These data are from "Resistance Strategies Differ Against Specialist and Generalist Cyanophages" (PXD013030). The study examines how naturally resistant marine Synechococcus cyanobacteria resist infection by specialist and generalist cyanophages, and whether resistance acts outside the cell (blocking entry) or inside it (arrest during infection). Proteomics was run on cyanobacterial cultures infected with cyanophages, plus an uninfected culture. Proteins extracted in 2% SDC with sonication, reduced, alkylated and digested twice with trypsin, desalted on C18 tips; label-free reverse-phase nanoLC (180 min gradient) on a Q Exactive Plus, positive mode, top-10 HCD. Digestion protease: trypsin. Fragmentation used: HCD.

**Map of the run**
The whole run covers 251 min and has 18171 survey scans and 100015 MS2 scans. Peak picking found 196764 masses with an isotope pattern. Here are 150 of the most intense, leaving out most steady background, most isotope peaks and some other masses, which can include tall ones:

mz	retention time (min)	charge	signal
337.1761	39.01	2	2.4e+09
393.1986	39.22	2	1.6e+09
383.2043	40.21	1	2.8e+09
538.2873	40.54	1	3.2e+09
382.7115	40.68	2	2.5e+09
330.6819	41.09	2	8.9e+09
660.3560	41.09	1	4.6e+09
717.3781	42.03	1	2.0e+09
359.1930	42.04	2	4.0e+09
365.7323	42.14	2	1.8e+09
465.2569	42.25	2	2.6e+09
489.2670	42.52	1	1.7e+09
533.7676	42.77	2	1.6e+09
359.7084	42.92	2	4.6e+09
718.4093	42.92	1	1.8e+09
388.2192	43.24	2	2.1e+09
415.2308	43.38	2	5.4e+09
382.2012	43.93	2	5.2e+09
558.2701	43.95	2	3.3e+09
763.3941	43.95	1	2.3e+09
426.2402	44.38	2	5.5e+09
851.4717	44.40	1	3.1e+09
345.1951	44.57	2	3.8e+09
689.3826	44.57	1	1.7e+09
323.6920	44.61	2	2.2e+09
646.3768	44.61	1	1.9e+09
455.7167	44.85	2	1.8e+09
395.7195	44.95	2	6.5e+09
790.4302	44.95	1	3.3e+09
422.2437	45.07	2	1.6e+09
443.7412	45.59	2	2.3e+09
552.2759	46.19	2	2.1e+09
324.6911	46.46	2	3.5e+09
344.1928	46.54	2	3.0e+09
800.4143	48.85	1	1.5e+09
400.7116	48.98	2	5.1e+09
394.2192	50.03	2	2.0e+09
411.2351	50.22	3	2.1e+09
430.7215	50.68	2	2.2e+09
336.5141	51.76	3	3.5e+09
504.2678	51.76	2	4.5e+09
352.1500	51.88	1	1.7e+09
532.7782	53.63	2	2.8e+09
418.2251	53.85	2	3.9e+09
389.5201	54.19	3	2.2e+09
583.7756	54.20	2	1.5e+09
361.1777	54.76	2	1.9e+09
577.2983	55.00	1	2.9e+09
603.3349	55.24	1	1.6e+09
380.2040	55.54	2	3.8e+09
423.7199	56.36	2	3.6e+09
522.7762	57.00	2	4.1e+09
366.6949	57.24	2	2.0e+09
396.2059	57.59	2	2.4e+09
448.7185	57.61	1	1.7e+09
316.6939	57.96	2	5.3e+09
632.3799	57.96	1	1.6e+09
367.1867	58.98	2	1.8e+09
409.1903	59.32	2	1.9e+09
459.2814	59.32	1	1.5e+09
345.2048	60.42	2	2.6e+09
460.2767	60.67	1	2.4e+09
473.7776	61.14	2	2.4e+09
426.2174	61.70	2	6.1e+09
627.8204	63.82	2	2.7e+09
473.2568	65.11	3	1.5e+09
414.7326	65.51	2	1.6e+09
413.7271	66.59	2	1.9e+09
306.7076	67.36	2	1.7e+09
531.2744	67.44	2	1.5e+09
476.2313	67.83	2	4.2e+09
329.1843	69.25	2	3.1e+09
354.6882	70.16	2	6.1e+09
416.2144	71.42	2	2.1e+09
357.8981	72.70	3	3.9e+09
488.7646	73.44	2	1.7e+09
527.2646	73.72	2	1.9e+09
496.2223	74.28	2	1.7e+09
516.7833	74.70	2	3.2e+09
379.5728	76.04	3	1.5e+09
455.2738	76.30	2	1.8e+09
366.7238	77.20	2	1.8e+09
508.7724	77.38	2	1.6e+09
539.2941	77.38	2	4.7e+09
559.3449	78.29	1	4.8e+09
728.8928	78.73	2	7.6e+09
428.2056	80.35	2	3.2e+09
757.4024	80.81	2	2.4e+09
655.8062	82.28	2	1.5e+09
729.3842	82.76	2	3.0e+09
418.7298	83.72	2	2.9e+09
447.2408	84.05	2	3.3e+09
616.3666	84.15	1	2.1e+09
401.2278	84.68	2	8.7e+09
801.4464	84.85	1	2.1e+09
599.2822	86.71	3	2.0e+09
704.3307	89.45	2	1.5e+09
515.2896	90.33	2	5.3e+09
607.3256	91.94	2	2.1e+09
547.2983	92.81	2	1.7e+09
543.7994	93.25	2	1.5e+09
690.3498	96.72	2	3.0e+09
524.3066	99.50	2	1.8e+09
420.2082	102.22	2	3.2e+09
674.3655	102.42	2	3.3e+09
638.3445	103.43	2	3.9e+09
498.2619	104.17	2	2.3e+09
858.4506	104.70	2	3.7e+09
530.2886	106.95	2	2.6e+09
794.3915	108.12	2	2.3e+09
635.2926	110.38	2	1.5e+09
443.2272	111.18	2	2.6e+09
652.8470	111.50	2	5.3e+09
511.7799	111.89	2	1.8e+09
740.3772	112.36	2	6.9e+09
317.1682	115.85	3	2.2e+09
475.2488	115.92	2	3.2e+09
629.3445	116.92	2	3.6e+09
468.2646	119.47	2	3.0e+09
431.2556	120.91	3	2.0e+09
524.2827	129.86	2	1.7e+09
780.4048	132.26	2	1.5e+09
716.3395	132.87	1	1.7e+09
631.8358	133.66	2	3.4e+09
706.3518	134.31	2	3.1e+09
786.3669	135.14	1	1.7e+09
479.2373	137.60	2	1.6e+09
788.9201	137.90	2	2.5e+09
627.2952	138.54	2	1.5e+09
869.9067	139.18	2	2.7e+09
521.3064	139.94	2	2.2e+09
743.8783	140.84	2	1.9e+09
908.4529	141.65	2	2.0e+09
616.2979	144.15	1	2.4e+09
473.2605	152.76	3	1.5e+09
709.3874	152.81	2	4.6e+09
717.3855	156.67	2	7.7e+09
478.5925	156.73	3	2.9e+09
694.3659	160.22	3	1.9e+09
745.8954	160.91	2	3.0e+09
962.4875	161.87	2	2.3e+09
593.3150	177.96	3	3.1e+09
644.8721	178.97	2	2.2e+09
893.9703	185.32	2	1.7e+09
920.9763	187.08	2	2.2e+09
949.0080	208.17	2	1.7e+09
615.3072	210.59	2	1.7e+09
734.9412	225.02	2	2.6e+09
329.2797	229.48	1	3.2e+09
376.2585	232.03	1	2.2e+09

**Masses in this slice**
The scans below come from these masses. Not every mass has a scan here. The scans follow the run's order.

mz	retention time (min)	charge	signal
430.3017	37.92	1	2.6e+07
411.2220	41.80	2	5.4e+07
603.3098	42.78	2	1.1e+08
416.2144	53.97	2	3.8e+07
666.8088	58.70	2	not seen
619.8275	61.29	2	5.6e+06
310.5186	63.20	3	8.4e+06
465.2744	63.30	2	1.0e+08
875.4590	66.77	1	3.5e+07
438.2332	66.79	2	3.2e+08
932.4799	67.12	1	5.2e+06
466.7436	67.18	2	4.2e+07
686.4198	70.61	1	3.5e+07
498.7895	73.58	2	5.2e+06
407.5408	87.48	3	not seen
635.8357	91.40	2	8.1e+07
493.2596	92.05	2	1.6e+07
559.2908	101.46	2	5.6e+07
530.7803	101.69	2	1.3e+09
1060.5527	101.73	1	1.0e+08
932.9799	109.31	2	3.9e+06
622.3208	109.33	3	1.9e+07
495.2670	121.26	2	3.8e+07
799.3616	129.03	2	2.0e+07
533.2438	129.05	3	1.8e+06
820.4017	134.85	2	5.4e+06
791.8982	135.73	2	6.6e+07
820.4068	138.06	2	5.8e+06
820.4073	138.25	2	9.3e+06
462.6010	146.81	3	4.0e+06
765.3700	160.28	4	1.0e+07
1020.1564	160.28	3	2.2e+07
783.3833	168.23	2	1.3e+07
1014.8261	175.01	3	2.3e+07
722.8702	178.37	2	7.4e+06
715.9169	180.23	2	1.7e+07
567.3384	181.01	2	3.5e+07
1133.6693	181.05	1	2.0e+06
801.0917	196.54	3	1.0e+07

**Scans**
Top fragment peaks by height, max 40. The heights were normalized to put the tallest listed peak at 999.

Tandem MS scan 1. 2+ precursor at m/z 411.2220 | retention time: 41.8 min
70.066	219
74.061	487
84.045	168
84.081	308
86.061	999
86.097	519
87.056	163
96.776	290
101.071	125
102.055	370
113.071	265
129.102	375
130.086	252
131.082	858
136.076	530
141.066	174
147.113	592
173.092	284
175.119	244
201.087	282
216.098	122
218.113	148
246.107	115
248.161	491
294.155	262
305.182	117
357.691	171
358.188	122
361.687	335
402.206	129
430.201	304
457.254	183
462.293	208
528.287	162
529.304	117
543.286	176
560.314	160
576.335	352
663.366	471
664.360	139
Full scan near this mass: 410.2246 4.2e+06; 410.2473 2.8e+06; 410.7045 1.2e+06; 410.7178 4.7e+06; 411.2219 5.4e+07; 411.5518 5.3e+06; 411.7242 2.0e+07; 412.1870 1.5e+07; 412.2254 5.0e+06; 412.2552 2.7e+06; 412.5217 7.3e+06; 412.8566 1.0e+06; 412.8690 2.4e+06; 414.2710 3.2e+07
Proposed peptide: (cam)-TSNTITK - probable, 85%
Fragment annotation: immonium T (74.061), immonium K-NH3 (84.081), immonium L/I (86.097), immonium N (87.056), y1-H2O (129.102), y1-NH3 (130.086), a1 (131.082), y1 (147.113), a2 (218.113), b2 (246.107), y2 (248.161), y4 (462.293), y5 (576.335), y6 (663.366)

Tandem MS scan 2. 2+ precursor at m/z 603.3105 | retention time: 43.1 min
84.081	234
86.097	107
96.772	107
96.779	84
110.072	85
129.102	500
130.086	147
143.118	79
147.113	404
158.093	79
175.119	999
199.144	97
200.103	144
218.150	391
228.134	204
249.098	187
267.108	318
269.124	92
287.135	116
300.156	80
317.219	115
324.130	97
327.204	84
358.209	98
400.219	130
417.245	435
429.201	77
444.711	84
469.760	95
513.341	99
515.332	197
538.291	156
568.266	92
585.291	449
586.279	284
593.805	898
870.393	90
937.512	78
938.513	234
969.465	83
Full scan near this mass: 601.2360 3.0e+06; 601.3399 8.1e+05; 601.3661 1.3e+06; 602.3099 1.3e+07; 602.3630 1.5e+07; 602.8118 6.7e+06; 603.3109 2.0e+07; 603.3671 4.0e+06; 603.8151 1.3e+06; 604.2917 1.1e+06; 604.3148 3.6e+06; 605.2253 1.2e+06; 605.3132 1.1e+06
Proposed peptide: EHGHETPVVAK as its M+2 isotope - secure, 99%
Fragment annotation: immonium K-NH3 (84.081), immonium H (110.072), y1-H2O (129.102), y1-NH3 (130.086), y1 (147.113), y2 (218.150), b2-H2O (249.098), b2 (267.108), y3 (317.219), b3 (324.130), y5 (513.341), y9 (937.512), y9 isotope (938.513)

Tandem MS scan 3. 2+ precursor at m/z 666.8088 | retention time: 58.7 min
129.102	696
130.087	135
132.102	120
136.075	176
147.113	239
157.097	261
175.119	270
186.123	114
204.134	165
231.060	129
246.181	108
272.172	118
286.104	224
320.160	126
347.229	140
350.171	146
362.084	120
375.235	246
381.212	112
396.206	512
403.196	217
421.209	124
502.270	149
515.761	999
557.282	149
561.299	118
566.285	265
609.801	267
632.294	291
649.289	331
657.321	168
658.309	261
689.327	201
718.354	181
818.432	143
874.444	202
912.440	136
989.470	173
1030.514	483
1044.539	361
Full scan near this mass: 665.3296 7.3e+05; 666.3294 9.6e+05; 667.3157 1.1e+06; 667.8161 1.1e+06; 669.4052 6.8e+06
Proposed peptide: DDLDGKPEQM(cam)K - outside chance, 15%; or DDLDGKPE(cam)QMK - outside chance, 15%
Fragment annotation, assuming the first: y1-H2O (129.102), y1-NH3 (130.087), y1 (147.113), b2 (231.060), y5 (689.327), y7 (874.444), y8 (989.470)

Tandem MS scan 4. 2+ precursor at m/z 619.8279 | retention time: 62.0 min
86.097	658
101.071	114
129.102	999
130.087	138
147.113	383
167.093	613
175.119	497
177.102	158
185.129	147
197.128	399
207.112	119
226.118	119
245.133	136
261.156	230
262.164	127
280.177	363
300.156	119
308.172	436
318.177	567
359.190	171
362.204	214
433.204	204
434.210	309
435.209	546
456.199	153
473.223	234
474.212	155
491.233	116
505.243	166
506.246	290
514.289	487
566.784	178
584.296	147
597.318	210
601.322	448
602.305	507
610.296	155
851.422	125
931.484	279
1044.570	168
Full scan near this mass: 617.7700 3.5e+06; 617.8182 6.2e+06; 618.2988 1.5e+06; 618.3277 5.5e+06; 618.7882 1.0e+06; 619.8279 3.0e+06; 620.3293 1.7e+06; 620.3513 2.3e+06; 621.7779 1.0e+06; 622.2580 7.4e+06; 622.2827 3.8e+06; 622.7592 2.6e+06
Proposed peptide: H(cam)LQVVQDGSAK - outside chance, 30%; or (cam)-HLQVVQDGSAK - outside chance, 10%
Fragment annotation, assuming the first: immonium L/I (86.097), immonium Q (101.071), y1-H2O (129.102), y1-NH3 (130.087), y1 (147.113), a1 (167.093), a2 (280.177), b2 (308.172), y4 (362.204), y9 (931.484), y10 (1044.570)

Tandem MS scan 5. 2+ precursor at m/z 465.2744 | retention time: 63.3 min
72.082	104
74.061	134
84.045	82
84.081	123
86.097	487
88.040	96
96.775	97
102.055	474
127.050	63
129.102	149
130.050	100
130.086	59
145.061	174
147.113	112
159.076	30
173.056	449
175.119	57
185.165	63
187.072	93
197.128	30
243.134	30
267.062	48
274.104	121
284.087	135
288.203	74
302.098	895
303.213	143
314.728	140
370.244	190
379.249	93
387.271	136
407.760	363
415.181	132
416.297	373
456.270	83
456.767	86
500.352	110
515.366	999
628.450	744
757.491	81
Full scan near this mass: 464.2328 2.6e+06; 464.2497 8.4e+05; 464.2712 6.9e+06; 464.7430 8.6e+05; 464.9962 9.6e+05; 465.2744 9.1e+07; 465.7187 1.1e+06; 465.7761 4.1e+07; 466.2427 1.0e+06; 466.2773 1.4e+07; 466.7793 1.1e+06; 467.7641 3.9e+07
Proposed peptide: DGEIVIRK - favoured, 75%
Fragment annotation: immonium V (72.082), immonium E-H2O (84.045), immonium K-NH3 (84.081), immonium L/I (86.097), a1 (88.040), immonium E (102.055), y1-H2O (129.102), y1-NH3 (130.086), a2 (145.061), y1 (147.113), int GE-CO (159.076), b2 (173.056), int GE (187.072), int EI (243.134), a3 (274.104), b3-H2O (284.087), b3 (302.098), y2 (303.213), y5++ (314.728), y6-H2O++ (370.244), y6++ (379.249), y7++ (407.760), b4 (415.181), y3 (416.297), precursor-H2O++ (456.270), precursor-H2O++ isotope (456.767), y4 (515.366), y5 (628.450), y6 (757.491)

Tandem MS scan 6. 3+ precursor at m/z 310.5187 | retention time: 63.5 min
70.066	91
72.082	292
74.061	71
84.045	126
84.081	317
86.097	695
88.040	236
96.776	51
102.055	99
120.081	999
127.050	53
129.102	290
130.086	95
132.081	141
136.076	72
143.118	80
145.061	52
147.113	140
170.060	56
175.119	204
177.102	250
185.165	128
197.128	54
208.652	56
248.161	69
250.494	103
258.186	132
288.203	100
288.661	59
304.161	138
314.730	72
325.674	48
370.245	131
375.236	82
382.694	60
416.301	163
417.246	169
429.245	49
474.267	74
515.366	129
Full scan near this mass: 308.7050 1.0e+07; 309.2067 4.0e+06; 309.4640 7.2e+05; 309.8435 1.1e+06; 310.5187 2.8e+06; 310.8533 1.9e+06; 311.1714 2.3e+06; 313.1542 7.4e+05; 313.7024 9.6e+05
Proposed peptide: DGIEVIRK - probable, 90%
Fragment annotation: immonium V (72.082), y1++ (74.061), immonium E-H2O (84.045), immonium K-NH3 (84.081), immonium L/I (86.097), a1 (88.040), immonium E (102.055), y1-H2O (129.102), y1-NH3 (130.086), a2 (145.061), y1 (147.113), y3++ (208.652), y4++ (258.186), y6-H2O++ (370.245), y3 (416.301), y4 (515.366)

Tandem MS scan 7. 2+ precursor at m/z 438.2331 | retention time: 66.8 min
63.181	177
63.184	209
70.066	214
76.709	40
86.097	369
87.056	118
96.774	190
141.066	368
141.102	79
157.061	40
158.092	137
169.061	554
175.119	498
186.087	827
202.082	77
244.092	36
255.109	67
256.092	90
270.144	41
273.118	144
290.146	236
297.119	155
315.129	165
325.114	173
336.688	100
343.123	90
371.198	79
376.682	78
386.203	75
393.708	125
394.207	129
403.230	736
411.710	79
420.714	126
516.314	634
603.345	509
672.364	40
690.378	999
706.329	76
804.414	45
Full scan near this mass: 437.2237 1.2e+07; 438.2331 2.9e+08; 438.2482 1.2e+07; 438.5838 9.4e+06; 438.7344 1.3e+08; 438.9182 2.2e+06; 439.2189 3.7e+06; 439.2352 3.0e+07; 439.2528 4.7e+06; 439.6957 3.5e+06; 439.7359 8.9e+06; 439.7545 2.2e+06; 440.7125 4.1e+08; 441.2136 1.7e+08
Proposed peptide: ANSSLLDR - secure, 99%
Fragment annotation: immonium L/I (86.097), immonium N (87.056), a2 (158.092), b2-NH3 (169.061), y1 (175.119), b2 (186.087), int NS (202.082), b3-H2O (255.109), b3-NH3 (256.092), b3 (273.118), y2 (290.146), y6-H2O++ (336.688), b4-NH3 (343.123), y3-NH3 (386.203), y7-H2O++ (393.708), y3 (403.230), y4 (516.314), y5 (603.345), y6-H2O (672.364), y6 (690.378), y7 (804.414)

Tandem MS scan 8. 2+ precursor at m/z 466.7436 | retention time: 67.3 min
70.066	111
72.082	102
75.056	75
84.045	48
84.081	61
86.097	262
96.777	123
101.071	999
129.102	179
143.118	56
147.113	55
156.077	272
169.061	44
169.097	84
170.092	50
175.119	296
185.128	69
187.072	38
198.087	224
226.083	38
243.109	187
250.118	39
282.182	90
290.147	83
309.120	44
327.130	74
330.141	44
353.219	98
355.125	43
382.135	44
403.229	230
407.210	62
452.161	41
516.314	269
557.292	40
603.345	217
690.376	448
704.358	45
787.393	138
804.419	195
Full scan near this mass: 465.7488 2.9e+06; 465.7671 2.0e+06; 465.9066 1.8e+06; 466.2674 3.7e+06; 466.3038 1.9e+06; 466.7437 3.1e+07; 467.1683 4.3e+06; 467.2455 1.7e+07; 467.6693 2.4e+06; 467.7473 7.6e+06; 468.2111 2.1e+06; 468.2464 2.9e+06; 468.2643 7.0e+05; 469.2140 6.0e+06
Against scan 7, the neutral mass is about 57.02 Da heavier. Recurring here: scan 7's y1, y2, y3, y4, y5, y6 and y7. Shifted by that mass: that scan's b2 to 243.109, b3 to 330.141.
Proposed peptide: (cam)-ANSSLLDR - probable, 85%
Fragment annotation: immonium L/I (86.097), a1 (101.071), y1 (175.119), b2-NH3 (226.083), b2 (243.109), y2 (290.147), b3 (330.141), y3 (403.229), y4 (516.314), y5 (603.345), y6 (690.376), y7-NH3 (787.393), y7 (804.419)

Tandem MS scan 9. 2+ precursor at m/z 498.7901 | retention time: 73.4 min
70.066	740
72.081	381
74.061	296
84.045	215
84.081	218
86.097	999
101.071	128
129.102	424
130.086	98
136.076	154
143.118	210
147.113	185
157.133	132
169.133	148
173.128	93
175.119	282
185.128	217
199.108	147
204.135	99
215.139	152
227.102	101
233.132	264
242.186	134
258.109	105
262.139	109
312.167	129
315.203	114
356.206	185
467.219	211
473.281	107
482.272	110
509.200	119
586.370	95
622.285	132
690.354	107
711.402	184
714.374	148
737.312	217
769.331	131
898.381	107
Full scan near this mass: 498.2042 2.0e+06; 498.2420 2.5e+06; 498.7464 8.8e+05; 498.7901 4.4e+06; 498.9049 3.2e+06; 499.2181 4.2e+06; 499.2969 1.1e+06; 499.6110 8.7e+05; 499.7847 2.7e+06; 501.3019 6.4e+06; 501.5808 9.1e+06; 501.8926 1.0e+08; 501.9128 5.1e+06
Proposed peptide: IATPAVEPAK - probable, 90%
Fragment annotation: immonium P (70.066), immonium V (72.081), immonium T (74.061), immonium E-H2O (84.045), immonium K-NH3 (84.081), immonium L/I (86.097), y1-H2O (129.102), y1-NH3 (130.086), y1 (147.113), a2 (157.133), b2 (185.128), y3 (315.203), y7++ (356.206), y7 (711.402)

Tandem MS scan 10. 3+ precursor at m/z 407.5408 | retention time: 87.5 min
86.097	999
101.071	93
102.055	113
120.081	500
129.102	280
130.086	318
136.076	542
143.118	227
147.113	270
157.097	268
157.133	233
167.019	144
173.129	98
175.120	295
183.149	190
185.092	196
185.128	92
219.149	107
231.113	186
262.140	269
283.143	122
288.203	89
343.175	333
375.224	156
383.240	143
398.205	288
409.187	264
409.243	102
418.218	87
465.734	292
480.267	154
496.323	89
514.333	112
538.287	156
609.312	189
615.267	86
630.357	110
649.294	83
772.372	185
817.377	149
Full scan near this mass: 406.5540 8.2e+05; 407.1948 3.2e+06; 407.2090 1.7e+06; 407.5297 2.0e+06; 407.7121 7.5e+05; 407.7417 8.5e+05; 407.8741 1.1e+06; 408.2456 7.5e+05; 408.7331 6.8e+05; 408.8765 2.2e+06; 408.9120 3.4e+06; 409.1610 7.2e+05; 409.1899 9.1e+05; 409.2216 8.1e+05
Proposed peptide: TTVFYEAPHR - probable, 90%
Fragment annotation: immonium E (102.055), immonium F (120.081), immonium Y (136.076), y1 (175.120), b2-H2O (185.092), y4 (480.267), y5 (609.312), y6 (772.372)

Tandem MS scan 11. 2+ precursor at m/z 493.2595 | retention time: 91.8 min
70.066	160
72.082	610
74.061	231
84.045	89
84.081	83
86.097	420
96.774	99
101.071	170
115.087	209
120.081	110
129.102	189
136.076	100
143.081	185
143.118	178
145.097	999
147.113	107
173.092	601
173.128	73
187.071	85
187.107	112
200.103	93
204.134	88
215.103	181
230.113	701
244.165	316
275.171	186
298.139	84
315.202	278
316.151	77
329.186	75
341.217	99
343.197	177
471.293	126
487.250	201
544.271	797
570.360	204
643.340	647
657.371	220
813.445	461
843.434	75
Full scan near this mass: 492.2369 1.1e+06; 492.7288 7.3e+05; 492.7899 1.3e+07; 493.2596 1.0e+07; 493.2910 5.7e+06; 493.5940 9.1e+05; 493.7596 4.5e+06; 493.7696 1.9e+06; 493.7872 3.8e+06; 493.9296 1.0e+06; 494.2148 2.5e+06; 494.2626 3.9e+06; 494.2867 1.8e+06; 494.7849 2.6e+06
Proposed peptide: AAGEPWINK - uncertain, 50%
Fragment annotation: immonium P (70.066), immonium E-H2O (84.045), immonium K-NH3 (84.081), immonium L/I (86.097), a2 (115.087), y1-H2O (129.102), b2 (143.081), y1 (147.113), b3 (200.103), y5++ (329.186), y5 (657.371), y7 (843.434)

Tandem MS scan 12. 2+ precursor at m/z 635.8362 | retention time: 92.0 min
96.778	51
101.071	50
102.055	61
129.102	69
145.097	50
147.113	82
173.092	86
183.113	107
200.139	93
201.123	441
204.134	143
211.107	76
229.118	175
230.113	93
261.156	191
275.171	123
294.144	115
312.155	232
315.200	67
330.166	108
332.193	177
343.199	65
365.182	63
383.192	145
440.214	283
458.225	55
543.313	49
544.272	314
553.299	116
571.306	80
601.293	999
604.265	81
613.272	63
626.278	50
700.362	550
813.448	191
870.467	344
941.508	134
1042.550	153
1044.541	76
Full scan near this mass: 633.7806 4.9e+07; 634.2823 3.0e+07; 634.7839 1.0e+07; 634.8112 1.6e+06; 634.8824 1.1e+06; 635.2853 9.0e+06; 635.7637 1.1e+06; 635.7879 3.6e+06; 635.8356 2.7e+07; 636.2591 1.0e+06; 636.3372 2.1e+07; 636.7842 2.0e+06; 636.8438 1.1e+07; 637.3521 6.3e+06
Proposed peptide: EVTAGLVGPD(cam)AGK - favoured, 65%
Fragment annotation: a1 (102.055), y1-H2O (129.102), int TA-CO (145.097), y1 (147.113), int TA (173.092), a2 (201.123), y2 (204.134), b2-H2O (211.107), b2 (229.118), int TAG (230.113), y3 (275.171), b3-H2O (312.155), b3 (330.166), int TAGL (343.199), b4-H2O (383.192), b5-H2O (440.214), b5 (458.225), a6 (543.313), y5 (544.272), b6-H2O (553.299), b6 (571.306), y6 (601.293), y7 (700.362), y8 (813.448), y9 (870.467), y10 (941.508), y11 (1042.550)

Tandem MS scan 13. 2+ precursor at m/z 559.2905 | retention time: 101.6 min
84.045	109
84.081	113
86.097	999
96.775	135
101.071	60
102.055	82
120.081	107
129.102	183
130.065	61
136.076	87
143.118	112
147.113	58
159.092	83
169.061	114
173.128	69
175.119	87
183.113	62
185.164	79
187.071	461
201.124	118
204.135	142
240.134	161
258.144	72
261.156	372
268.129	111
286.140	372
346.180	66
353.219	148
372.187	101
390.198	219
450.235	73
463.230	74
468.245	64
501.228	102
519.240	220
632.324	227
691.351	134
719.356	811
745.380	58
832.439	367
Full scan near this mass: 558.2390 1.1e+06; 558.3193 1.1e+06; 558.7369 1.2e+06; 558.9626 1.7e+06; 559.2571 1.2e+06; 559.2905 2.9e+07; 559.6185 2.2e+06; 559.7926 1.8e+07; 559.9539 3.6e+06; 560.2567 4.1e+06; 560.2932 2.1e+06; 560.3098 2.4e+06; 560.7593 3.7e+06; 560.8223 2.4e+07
Proposed peptide: EGVISLEE(cam)GK - favoured, 70%
Fragment annotation: immonium E-H2O (84.045), immonium K-NH3 (84.081), immonium L/I (86.097), a1 (102.055), y1-H2O (129.102), y1 (147.113), b2-H2O (169.061), int IS-CO (173.128), int IS-H2O (183.113), b2 (187.071), int IS (201.124), y2 (204.135), a3 (258.144), b3-H2O (268.129), b3 (286.140), y3-H2O (372.187), y3 (390.198), b5-H2O (468.245), y4-H2O (501.228), y4 (519.240), y5 (632.324), y6 (719.356), y7 (832.439)

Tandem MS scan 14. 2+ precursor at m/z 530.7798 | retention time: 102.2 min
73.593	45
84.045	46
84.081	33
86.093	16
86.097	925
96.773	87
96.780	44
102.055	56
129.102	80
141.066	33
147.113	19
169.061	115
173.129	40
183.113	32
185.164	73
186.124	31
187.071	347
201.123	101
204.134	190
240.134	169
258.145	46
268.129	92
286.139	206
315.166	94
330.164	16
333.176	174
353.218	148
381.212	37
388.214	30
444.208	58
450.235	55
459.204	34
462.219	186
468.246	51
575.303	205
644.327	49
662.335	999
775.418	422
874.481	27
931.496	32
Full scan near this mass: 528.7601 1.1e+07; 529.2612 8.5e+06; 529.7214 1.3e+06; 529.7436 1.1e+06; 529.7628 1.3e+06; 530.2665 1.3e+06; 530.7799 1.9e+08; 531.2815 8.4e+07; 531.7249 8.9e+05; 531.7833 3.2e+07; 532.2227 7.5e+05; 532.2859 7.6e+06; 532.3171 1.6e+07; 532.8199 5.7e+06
Proposed peptide: EGVISLEEGK - secure, 99%
Fragment annotation: immonium E-H2O (84.045), immonium K-NH3 (84.081), immonium L/I (86.097), a1 (102.055), y1-H2O (129.102), y1 (147.113), b2-H2O (169.061), int IS-CO (173.129), int IS-H2O (183.113), y2-H2O (186.124), b2 (187.071), int IS (201.123), y2 (204.134), a3 (258.145), b3-H2O (268.129), b3 (286.139), y3-H2O (315.166), int SLE (330.164), y3 (333.176), b4-H2O (381.212), y7++ (388.214), y4-H2O (444.208), y4 (462.219), b5-H2O (468.246), y5 (575.303), y6-H2O (644.327), y6 (662.335), y7 (775.418), y8 (874.481)

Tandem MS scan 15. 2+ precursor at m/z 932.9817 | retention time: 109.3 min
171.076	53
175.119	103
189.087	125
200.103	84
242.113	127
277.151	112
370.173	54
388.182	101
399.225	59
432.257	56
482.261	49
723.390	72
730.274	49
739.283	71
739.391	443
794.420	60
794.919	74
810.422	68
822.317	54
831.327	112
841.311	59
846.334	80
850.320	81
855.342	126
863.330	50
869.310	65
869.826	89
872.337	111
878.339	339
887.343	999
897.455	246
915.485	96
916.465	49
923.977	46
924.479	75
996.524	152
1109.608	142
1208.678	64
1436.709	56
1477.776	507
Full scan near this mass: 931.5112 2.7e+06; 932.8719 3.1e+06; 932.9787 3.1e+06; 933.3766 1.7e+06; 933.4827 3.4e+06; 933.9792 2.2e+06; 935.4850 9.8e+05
Proposed peptide: STAQPGDVLVSSGPHGLSR - secure, 99%
Fragment annotation: b2-H2O (171.076), y1 (175.119), b2 (189.087), int AQ (200.103), b3-H2O (242.113), b4-H2O (370.173), b4 (388.182), y4 (432.257), int PGDVL (482.261), y7 (723.390), y15++ (739.391), y16-H2O++ (794.420), y16-H2O++ isotope (794.919), y8 (810.422), y9 (897.455), precursor-H2O++ (923.977), precursor-H2O++ isotope (924.479), y10 (996.524), y11 (1109.608), y12 (1208.678), y15 (1477.776)

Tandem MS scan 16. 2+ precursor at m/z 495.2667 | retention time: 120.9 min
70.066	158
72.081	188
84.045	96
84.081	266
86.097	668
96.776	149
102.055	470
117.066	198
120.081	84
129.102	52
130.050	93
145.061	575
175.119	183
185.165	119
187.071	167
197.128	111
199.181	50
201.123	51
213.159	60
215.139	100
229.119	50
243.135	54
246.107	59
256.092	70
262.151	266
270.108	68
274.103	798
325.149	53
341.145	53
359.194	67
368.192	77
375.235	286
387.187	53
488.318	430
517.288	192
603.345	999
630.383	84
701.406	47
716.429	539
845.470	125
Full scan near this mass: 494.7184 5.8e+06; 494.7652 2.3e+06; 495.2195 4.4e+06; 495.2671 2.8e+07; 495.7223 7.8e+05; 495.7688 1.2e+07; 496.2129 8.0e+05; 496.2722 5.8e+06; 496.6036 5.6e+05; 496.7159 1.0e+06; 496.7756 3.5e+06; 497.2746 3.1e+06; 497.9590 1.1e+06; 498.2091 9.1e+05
Proposed peptide: SGEIDLLSR - secure, 99%
Fragment annotation: immonium E-H2O (84.045), immonium L/I (86.097), immonium E (102.055), a2 (117.066), b2 (145.061), y1 (175.119), int GE (187.071), int LS (201.123), int EI-CO (215.139), int ID (229.119), int EI (243.135), a3 (246.107), b3-H2O (256.092), y2 (262.151), b3 (274.103), a4 (359.194), y3 (375.235), b4 (387.187), y4 (488.318), y5 (603.345), y6 (716.429), y7 (845.470)

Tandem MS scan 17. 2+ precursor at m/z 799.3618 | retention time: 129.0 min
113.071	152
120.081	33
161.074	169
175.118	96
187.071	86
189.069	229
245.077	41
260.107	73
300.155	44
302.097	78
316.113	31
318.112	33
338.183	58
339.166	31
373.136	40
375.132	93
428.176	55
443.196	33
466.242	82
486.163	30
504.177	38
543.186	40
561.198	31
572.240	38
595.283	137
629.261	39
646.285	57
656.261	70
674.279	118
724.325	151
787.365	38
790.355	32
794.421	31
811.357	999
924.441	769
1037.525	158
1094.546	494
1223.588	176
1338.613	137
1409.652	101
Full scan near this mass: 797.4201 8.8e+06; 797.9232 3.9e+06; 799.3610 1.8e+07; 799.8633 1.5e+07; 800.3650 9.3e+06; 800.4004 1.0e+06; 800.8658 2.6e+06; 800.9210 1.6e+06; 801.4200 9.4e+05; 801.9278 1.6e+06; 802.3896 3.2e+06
Proposed peptide: GMADEGLISEEQYR - secure, 99%
Fragment annotation: a2 (161.074), y1 (175.118), int AD (187.071), b2 (189.069), int DE (245.077), b3 (260.107), int EGL (300.155), int DEG (302.097), int ADE (316.113), int MAD (318.112), y2 (338.183), int ADEG (373.136), b4 (375.132), y3 (466.242), b5-H2O (486.163), b5 (504.177), b6-H2O (543.186), b6 (561.198), y4 (595.283), a7 (646.285), b7 (674.279), y5 (724.325), b8 (787.365), precursor-H2O++ (790.355), y6 (811.357), y7 (924.441), y8 (1037.525), y9 (1094.546), y10 (1223.588), y11 (1338.613), y12 (1409.652)

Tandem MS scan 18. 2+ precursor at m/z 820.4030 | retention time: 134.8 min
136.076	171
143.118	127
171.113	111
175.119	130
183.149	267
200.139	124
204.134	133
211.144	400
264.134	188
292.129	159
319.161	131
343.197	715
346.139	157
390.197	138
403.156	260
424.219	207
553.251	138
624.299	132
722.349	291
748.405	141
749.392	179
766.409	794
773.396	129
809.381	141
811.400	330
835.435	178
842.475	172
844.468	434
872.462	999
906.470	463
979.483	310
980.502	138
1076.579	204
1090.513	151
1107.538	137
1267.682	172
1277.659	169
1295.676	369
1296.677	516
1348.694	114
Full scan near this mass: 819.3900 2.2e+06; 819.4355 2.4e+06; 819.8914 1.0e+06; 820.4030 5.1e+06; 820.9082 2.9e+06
Proposed peptide: QYAGLQGLNAAYADK(cam) - outside chance, 35%; or QYAGLQGLNAAYAD(cam)K - outside chance, 5%
Fragment annotation, assuming the first: immonium Y (136.076), y1 (204.134), a2 (264.134), b2 (292.129), y2 (319.161), b3-NH3 (346.139), y3 (390.197), b4-NH3 (403.156), y5 (624.299), y7 (809.381), precursor-H2O++ (811.400), y9 (979.483), y10-NH3 (1090.513), y10 (1107.538), y12 (1277.659), y13 (1348.694)

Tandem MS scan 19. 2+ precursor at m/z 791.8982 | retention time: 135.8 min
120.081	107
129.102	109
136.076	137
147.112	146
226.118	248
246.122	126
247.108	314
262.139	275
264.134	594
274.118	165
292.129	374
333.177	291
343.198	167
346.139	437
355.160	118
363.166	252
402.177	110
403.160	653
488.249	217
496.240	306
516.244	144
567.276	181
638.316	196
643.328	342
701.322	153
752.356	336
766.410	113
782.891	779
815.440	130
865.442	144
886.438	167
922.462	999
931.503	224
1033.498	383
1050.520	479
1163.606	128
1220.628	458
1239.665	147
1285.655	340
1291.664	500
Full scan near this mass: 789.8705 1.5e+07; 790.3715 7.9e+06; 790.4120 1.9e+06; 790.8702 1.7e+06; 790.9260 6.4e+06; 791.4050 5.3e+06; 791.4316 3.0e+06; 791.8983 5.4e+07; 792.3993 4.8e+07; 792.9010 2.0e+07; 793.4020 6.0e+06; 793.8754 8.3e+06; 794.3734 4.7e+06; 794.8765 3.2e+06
Proposed peptide: QYAGLQGLNAAYADK - secure, 99%
Fragment annotation: y1-H2O (129.102), immonium Y (136.076), y1 (147.112), y2 (262.139), a2 (264.134), b2-H2O (274.118), b2 (292.129), y3 (333.177), b3-NH3 (346.139), b3 (363.166), b4-H2O (402.177), b4-NH3 (403.160), y4 (496.240), b5-NH3 (516.244), y5 (567.276), y6 (638.316), b7-NH3 (701.322), y7 (752.356), precursor-H2O++ (782.891), y8 (865.442), y9 (922.462), y10-NH3 (1033.498), y10 (1050.520), y11 (1163.606), y12 (1220.628), y13 (1291.664)

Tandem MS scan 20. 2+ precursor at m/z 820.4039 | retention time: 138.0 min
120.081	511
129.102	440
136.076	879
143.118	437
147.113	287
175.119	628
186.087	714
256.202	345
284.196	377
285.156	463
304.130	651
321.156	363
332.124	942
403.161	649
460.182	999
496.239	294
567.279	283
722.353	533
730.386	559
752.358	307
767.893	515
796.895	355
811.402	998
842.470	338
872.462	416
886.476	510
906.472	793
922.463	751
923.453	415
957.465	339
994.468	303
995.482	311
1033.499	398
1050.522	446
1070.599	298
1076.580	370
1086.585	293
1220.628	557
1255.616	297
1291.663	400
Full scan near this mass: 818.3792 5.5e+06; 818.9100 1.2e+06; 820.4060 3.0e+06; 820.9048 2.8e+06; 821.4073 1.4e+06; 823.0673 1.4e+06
Proposed peptide: unassigned

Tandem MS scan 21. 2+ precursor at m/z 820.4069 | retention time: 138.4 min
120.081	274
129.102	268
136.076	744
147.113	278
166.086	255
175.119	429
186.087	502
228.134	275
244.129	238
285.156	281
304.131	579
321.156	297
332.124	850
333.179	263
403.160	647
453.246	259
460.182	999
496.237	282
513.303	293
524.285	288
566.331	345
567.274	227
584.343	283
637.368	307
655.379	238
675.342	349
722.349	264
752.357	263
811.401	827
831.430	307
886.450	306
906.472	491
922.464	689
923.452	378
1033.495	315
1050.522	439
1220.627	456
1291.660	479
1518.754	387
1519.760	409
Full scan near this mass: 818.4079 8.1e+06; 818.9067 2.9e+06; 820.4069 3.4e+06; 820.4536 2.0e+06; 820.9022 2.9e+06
Proposed peptide: (cam)-QYAGLQGLNAAYADK - outside chance, 30%
Fragment annotation: y1-H2O (129.102), immonium Y (136.076), y1 (147.113), b1 (186.087), int LN (228.134), y2-H2O (244.129), int GLN (285.156), a2 (321.156), b2-NH3 (332.124), y3 (333.179), b3-NH3 (403.160), b4-NH3 (460.182), y4 (496.237), y5 (567.274), y7 (752.357), precursor-H2O++ (811.401), y9 (922.464), y10-NH3 (1033.495), y10 (1050.522), y12 (1220.627), y13 (1291.660)

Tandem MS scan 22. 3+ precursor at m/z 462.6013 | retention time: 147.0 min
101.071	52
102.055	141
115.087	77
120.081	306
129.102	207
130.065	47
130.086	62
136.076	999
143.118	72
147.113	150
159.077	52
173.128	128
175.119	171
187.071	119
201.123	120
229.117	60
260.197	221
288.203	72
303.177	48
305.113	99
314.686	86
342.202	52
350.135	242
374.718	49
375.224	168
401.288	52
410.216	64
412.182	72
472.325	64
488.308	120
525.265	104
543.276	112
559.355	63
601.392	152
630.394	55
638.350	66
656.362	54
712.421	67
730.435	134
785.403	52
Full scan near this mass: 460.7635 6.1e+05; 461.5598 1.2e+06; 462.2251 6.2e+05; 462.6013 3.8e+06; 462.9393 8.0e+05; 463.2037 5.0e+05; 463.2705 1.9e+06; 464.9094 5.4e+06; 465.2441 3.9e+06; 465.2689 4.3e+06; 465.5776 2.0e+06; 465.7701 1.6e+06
Proposed peptide: IKDEGIELIDLK - secure, 99%
Fragment annotation: immonium E (102.055), y1-H2O (129.102), y1-NH3 (130.086), y1 (147.113), y2 (260.197), int LID (342.202), y3 (375.224), y4 (488.308), b5-H2O (525.265), b5 (543.276), y5 (601.392), b6-H2O (638.350), b6 (656.362), y6-H2O (712.421), y6 (730.435), b7 (785.403)

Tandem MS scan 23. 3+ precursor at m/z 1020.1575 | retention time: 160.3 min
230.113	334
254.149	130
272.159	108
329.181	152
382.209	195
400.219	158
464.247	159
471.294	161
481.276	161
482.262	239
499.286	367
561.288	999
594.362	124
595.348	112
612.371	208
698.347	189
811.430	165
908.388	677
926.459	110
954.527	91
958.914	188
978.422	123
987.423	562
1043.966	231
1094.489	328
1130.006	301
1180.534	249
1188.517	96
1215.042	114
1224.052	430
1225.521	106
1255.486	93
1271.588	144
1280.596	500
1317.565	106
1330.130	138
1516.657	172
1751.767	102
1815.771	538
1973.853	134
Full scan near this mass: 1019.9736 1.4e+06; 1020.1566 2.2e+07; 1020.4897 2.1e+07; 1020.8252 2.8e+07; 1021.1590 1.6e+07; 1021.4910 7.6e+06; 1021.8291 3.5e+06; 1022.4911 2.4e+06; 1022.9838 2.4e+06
Proposed peptide: GLTQVLSTATLGTPSDAQEM(ox)DDLHPSTEK - secure, 99%
Fragment annotation: int TQ (230.113), b3-H2O (254.149), b3 (272.159), int TQV (329.181), b4-H2O (382.209), b4 (400.219), a5 (471.294), b5-H2O (481.276), b5-NH3 (482.262), b5 (499.286), y5 (561.288), b6-H2O (594.362), b6-NH3 (595.348), b6 (612.371), y6 (698.347), y7 (811.430), y16++ (908.388), y8 (926.459), b10-H2O (954.527), y17++ (958.914), y18-H2O++ (978.422), y18++ (987.423), y19++ (1043.966), y20++ (1094.489), y21++ (1130.006), y22++ (1180.534), y10 (1188.517), y23-H2O++ (1215.042), y23++ (1224.052), y24-H2O++ (1271.588), y24++ (1280.596), y11 (1317.565), y25++ (1330.130), y13 (1516.657), y16-CH4SO (1751.767), y16 (1815.771), y18 (1973.853)

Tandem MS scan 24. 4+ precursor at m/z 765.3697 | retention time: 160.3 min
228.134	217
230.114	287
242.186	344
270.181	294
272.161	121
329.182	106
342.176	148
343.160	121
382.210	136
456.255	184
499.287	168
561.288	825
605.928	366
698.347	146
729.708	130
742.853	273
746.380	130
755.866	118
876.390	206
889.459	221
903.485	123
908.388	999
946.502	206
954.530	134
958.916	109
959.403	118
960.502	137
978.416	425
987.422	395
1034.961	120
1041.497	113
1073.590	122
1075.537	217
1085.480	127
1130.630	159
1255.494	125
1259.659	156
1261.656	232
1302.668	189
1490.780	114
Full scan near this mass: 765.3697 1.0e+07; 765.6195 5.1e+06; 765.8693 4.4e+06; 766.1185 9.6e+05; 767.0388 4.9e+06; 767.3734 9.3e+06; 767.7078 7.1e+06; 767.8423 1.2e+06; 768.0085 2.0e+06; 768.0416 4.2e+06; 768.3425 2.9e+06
Same neutral mass as scan 23, in a different charge state and at about the same time. Recurring here: scan 23's b3, b5, y5, y6, y16++, y17++ and y18++.
Proposed peptide: GLTQVLSTATLGTPSDAQEM(ox)DDLHPSTEK - probable, 90%
Fragment annotation: int QV (228.134), int TQ (230.114), b3 (272.161), int TQV (329.182), int GTPS (343.160), b4-H2O (382.210), b5 (499.287), y5 (561.288), y16+++ (605.928), y6 (698.347), y16-CH4SO++ (876.390), y16++ (908.388), b10-H2O (954.530), y17++ (958.916), y18-H2O++ (978.416), y18++ (987.422), y19-H2O++ (1034.961), y20-H2O++ (1085.480)

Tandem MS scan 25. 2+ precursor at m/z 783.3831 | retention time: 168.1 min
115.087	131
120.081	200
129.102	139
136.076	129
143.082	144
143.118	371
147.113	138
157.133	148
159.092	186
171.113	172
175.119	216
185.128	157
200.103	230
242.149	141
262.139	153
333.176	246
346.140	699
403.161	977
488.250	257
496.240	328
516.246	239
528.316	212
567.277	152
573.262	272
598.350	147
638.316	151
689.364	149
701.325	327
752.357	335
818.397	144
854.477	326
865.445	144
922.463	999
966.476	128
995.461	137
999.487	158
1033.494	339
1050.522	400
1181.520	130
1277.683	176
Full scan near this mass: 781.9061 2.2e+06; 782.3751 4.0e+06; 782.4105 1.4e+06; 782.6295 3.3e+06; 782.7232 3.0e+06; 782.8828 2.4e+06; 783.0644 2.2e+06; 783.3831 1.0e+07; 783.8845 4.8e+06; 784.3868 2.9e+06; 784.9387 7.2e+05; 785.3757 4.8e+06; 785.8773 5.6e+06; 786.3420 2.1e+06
Relative to scan 19, this peptide measures about 17.03 Da lighter. Shared peaks include that scan's y3, y4, y5, y6, y7, y8, y9 and y10. Shifted by that mass: that scan's b3 to 346.140.
Proposed peptide: (pyro)-QYAGLQGLNAAYADK - secure, 99%
Fragment annotation: int AA-CO (115.087), y1-H2O (129.102), immonium Y (136.076), int AA (143.082), int GL-CO (143.118), y1 (147.113), int GL (171.113), int LQ (242.149), y2 (262.139), y3 (333.176), b3 (346.140), b4 (403.161), a5 (488.250), y4 (496.240), b5 (516.246), y5 (567.277), y6 (638.316), b7 (701.325), y7 (752.357), y8 (865.445), y9 (922.463), b10 (999.487), y10-NH3 (1033.494), y10 (1050.522)

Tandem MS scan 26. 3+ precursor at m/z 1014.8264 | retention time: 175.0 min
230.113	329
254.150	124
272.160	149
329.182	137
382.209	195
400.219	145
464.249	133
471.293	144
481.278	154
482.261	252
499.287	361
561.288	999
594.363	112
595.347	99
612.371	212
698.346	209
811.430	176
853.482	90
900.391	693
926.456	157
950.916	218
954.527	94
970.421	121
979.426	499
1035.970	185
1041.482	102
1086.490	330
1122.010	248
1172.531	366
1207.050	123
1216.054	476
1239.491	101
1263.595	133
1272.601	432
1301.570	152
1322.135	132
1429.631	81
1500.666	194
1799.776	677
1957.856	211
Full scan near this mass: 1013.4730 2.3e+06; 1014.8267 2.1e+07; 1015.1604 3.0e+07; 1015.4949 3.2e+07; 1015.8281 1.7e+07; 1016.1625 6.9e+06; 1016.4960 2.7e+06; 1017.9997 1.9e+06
Compared with scan 24, the neutral mass is about 15.99 Da lighter. Recurring here: that scan's b3, b5, y5 and y6. Moved by the same mass, divided by the ion's charge: that scan's y16++ to 900.391, y17++ to 950.916, y18++ to 979.426.
Proposed peptide: GLTQVLSTATLGTPSDAQEMDDLHPSTEK - secure, 99%
Fragment annotation: int TQ (230.113), b3-H2O (254.150), b3 (272.160), int TQV (329.182), b4-H2O (382.209), b4 (400.219), a5 (471.293), b5-H2O (481.278), b5-NH3 (482.261), b5 (499.287), y5 (561.288), b6-H2O (594.363), b6-NH3 (595.347), b6 (612.371), y6 (698.346), y7 (811.430), b9-H2O (853.482), y16++ (900.391), y8 (926.456), y17++ (950.916), b10-H2O (954.527), y18-H2O++ (970.421), y18++ (979.426), y19++ (1035.970), y9 (1041.482), y20++ (1086.490), y21++ (1122.010), y10 (1172.531), y23-H2O++ (1207.050), y23++ (1216.054), y24-H2O++ (1263.595), y24++ (1272.601), y11 (1301.570), y25++ (1322.135), y12 (1429.631), y13 (1500.666), y16 (1799.776), y18 (1957.856)

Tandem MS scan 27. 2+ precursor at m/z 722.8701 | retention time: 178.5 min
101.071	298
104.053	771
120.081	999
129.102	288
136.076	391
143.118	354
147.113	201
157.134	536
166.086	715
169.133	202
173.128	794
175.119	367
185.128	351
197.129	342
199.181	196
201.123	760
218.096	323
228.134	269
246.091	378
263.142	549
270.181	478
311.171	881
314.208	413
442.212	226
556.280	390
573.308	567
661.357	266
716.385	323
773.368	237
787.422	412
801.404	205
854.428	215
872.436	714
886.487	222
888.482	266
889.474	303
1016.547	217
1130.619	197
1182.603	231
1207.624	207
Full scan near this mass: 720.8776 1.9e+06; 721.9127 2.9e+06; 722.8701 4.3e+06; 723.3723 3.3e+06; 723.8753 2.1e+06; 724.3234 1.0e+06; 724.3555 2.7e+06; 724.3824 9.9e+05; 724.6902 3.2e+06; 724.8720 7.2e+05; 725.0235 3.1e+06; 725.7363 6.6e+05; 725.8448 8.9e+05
Proposed peptide: VGIVSSEEAPVNMI - probable, 90%
Fragment annotation: immonium M (104.053), a2 (129.102), y2 (263.142), b3 (270.181), int PVN (311.171), int PVNM (442.212), y5-NH3 (556.280), y5 (573.308), b8 (801.404), b9-H2O (854.428), b9 (872.436), b12 (1182.603)

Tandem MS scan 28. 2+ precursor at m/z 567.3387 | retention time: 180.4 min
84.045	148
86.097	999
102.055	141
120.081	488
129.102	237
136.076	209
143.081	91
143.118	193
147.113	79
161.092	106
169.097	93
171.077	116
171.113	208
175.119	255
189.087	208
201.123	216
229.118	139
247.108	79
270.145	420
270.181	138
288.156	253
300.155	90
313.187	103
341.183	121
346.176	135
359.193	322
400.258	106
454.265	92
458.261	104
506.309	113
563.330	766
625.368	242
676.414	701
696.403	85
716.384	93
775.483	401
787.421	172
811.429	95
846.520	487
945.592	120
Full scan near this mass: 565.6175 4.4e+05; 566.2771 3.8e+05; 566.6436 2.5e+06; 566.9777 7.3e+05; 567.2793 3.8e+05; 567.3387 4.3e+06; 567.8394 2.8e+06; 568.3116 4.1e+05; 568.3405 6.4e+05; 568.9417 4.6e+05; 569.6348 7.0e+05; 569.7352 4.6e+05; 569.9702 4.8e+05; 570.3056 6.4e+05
Proposed peptide: STVAVLGFALR - secure, 99%
Fragment annotation: immonium L/I (86.097), immonium F (120.081), int VA-CO (143.118), a2 (161.092), b2-H2O (171.077), int VA (171.113), y1 (175.119), b2 (189.087), int TV (201.123), b3-H2O (270.145), int VAV (270.181), b3 (288.156), b4-H2O (341.183), b4 (359.193), b5 (458.261), y4 (506.309), y5 (563.330), y6 (676.414), y7 (775.483), y8 (846.520), y9 (945.592)
Further peaks fit a co-eluting peptide: EVLVGIEFDAPQGPVK, charge 3, m/z 566.64; its peaks: y1 (147.113), b2 (229.118), y4 (400.258), y6 (625.368), y7 (696.403), y8 (811.429)

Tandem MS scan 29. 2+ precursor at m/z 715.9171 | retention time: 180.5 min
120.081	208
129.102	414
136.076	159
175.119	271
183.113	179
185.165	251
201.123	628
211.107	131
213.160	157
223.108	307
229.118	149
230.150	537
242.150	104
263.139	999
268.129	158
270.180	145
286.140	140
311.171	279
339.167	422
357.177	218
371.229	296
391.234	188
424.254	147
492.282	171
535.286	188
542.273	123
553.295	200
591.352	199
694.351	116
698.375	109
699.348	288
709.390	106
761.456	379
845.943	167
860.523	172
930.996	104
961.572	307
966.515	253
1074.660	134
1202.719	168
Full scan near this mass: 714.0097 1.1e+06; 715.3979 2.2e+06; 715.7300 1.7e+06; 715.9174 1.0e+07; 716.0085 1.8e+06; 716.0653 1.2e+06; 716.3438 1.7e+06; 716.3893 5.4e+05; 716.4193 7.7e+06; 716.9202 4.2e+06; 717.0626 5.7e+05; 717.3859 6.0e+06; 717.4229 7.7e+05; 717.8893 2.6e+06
Proposed peptide: EVGALTVGIVTKPF - secure, 99%
Fragment annotation: immonium F (120.081), int IV-CO (185.165), a2 (201.123), b2-H2O (211.107), int IV (213.160), b2 (229.118), int TK (230.150), int GAL (242.150), y2 (263.139), b3-H2O (268.129), int VGI (270.180), b3 (286.140), b4-H2O (339.167), b4 (357.177), int LTVG (371.229), y3 (391.234), y4 (492.282), b6-H2O (553.295), y5 (591.352), b8-H2O (709.390), y7 (761.456), y8 (860.523), y9 (961.572), y10 (1074.660), y12 (1202.719)

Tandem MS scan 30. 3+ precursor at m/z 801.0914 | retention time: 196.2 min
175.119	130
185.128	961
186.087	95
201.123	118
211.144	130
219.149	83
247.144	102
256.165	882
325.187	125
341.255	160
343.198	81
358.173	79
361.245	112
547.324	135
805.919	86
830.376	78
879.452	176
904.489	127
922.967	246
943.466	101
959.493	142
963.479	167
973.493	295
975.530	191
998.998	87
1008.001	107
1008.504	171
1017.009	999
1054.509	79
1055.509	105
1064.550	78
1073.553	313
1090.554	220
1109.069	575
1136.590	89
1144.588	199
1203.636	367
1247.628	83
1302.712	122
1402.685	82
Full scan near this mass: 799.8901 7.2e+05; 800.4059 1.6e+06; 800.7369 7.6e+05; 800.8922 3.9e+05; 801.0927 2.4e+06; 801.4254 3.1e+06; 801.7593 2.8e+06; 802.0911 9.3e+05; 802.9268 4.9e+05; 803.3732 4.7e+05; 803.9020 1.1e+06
Proposed peptide: LAALSTSFGNHVLDATQQWTLK - secure, 99%
Fragment annotation: b2 (185.128), int LS (201.123), b3 (256.165), int AALS (343.198), int TQQ (358.173), y3 (361.245), y4 (547.324), y14++ (805.919), y15++ (879.452), y7 (904.489), y16++ (922.967), y17++ (973.493), y8 (975.530), y18-H2O++ (1008.001), y18-NH3++ (1008.504), y18++ (1017.009), y19-H2O++ (1064.550), y19++ (1073.553), y9 (1090.554), y20++ (1109.069), y21++ (1144.588), y10 (1203.636), y11 (1302.712)

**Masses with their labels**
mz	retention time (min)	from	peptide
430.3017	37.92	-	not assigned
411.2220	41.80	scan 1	(cam)-TSNTITK
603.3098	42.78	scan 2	EHGHETPVVAK as its M+2 isotope
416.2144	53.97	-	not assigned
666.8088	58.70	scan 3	DDLDGKPEQM(cam)K (only a guess)
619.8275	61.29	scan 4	H(cam)LQVVQDGSAK (only a guess)
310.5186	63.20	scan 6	DGIEVIRK
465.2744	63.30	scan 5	DGEIVIRK (uncertain)
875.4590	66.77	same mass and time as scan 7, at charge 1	ANSSLLDR
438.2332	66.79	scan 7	ANSSLLDR
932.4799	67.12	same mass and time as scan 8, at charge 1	(cam)-ANSSLLDR
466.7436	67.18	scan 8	(cam)-ANSSLLDR
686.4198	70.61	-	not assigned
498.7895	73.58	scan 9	IATPAVEPAK
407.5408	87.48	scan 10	TTVFYEAPHR
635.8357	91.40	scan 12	EVTAGLVGPD(cam)AGK (uncertain)
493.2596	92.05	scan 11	AAGEPWINK (uncertain)
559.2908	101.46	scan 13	EGVISLEE(cam)GK (uncertain)
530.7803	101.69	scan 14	EGVISLEEGK
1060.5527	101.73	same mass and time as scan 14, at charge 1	EGVISLEEGK
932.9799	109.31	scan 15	STAQPGDVLVSSGPHGLSR
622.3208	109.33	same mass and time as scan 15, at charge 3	STAQPGDVLVSSGPHGLSR
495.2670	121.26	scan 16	SGEIDLLSR
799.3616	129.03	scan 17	GMADEGLISEEQYR
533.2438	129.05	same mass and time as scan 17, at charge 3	GMADEGLISEEQYR
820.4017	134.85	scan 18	QYAGLQGLNAAYADK(cam) (only a guess)
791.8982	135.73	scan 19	QYAGLQGLNAAYADK
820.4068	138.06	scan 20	not assigned
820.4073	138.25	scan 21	(cam)-QYAGLQGLNAAYADK (only a guess)
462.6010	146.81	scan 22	IKDEGIELIDLK
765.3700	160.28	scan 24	GLTQVLSTATLGTPSDAQEM(ox)DDLHPSTEK
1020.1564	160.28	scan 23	GLTQVLSTATLGTPSDAQEM(ox)DDLHPSTEK
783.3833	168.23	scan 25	(pyro)-QYAGLQGLNAAYADK
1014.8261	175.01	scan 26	GLTQVLSTATLGTPSDAQEMDDLHPSTEK
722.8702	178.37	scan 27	VGIVSSEEAPVNMI
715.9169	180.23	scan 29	EVGALTVGIVTKPF
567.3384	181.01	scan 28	STVAVLGFALR
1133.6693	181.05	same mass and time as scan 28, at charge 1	STVAVLGFALR
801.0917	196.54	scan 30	LAALSTSFGNHVLDATQQWTLK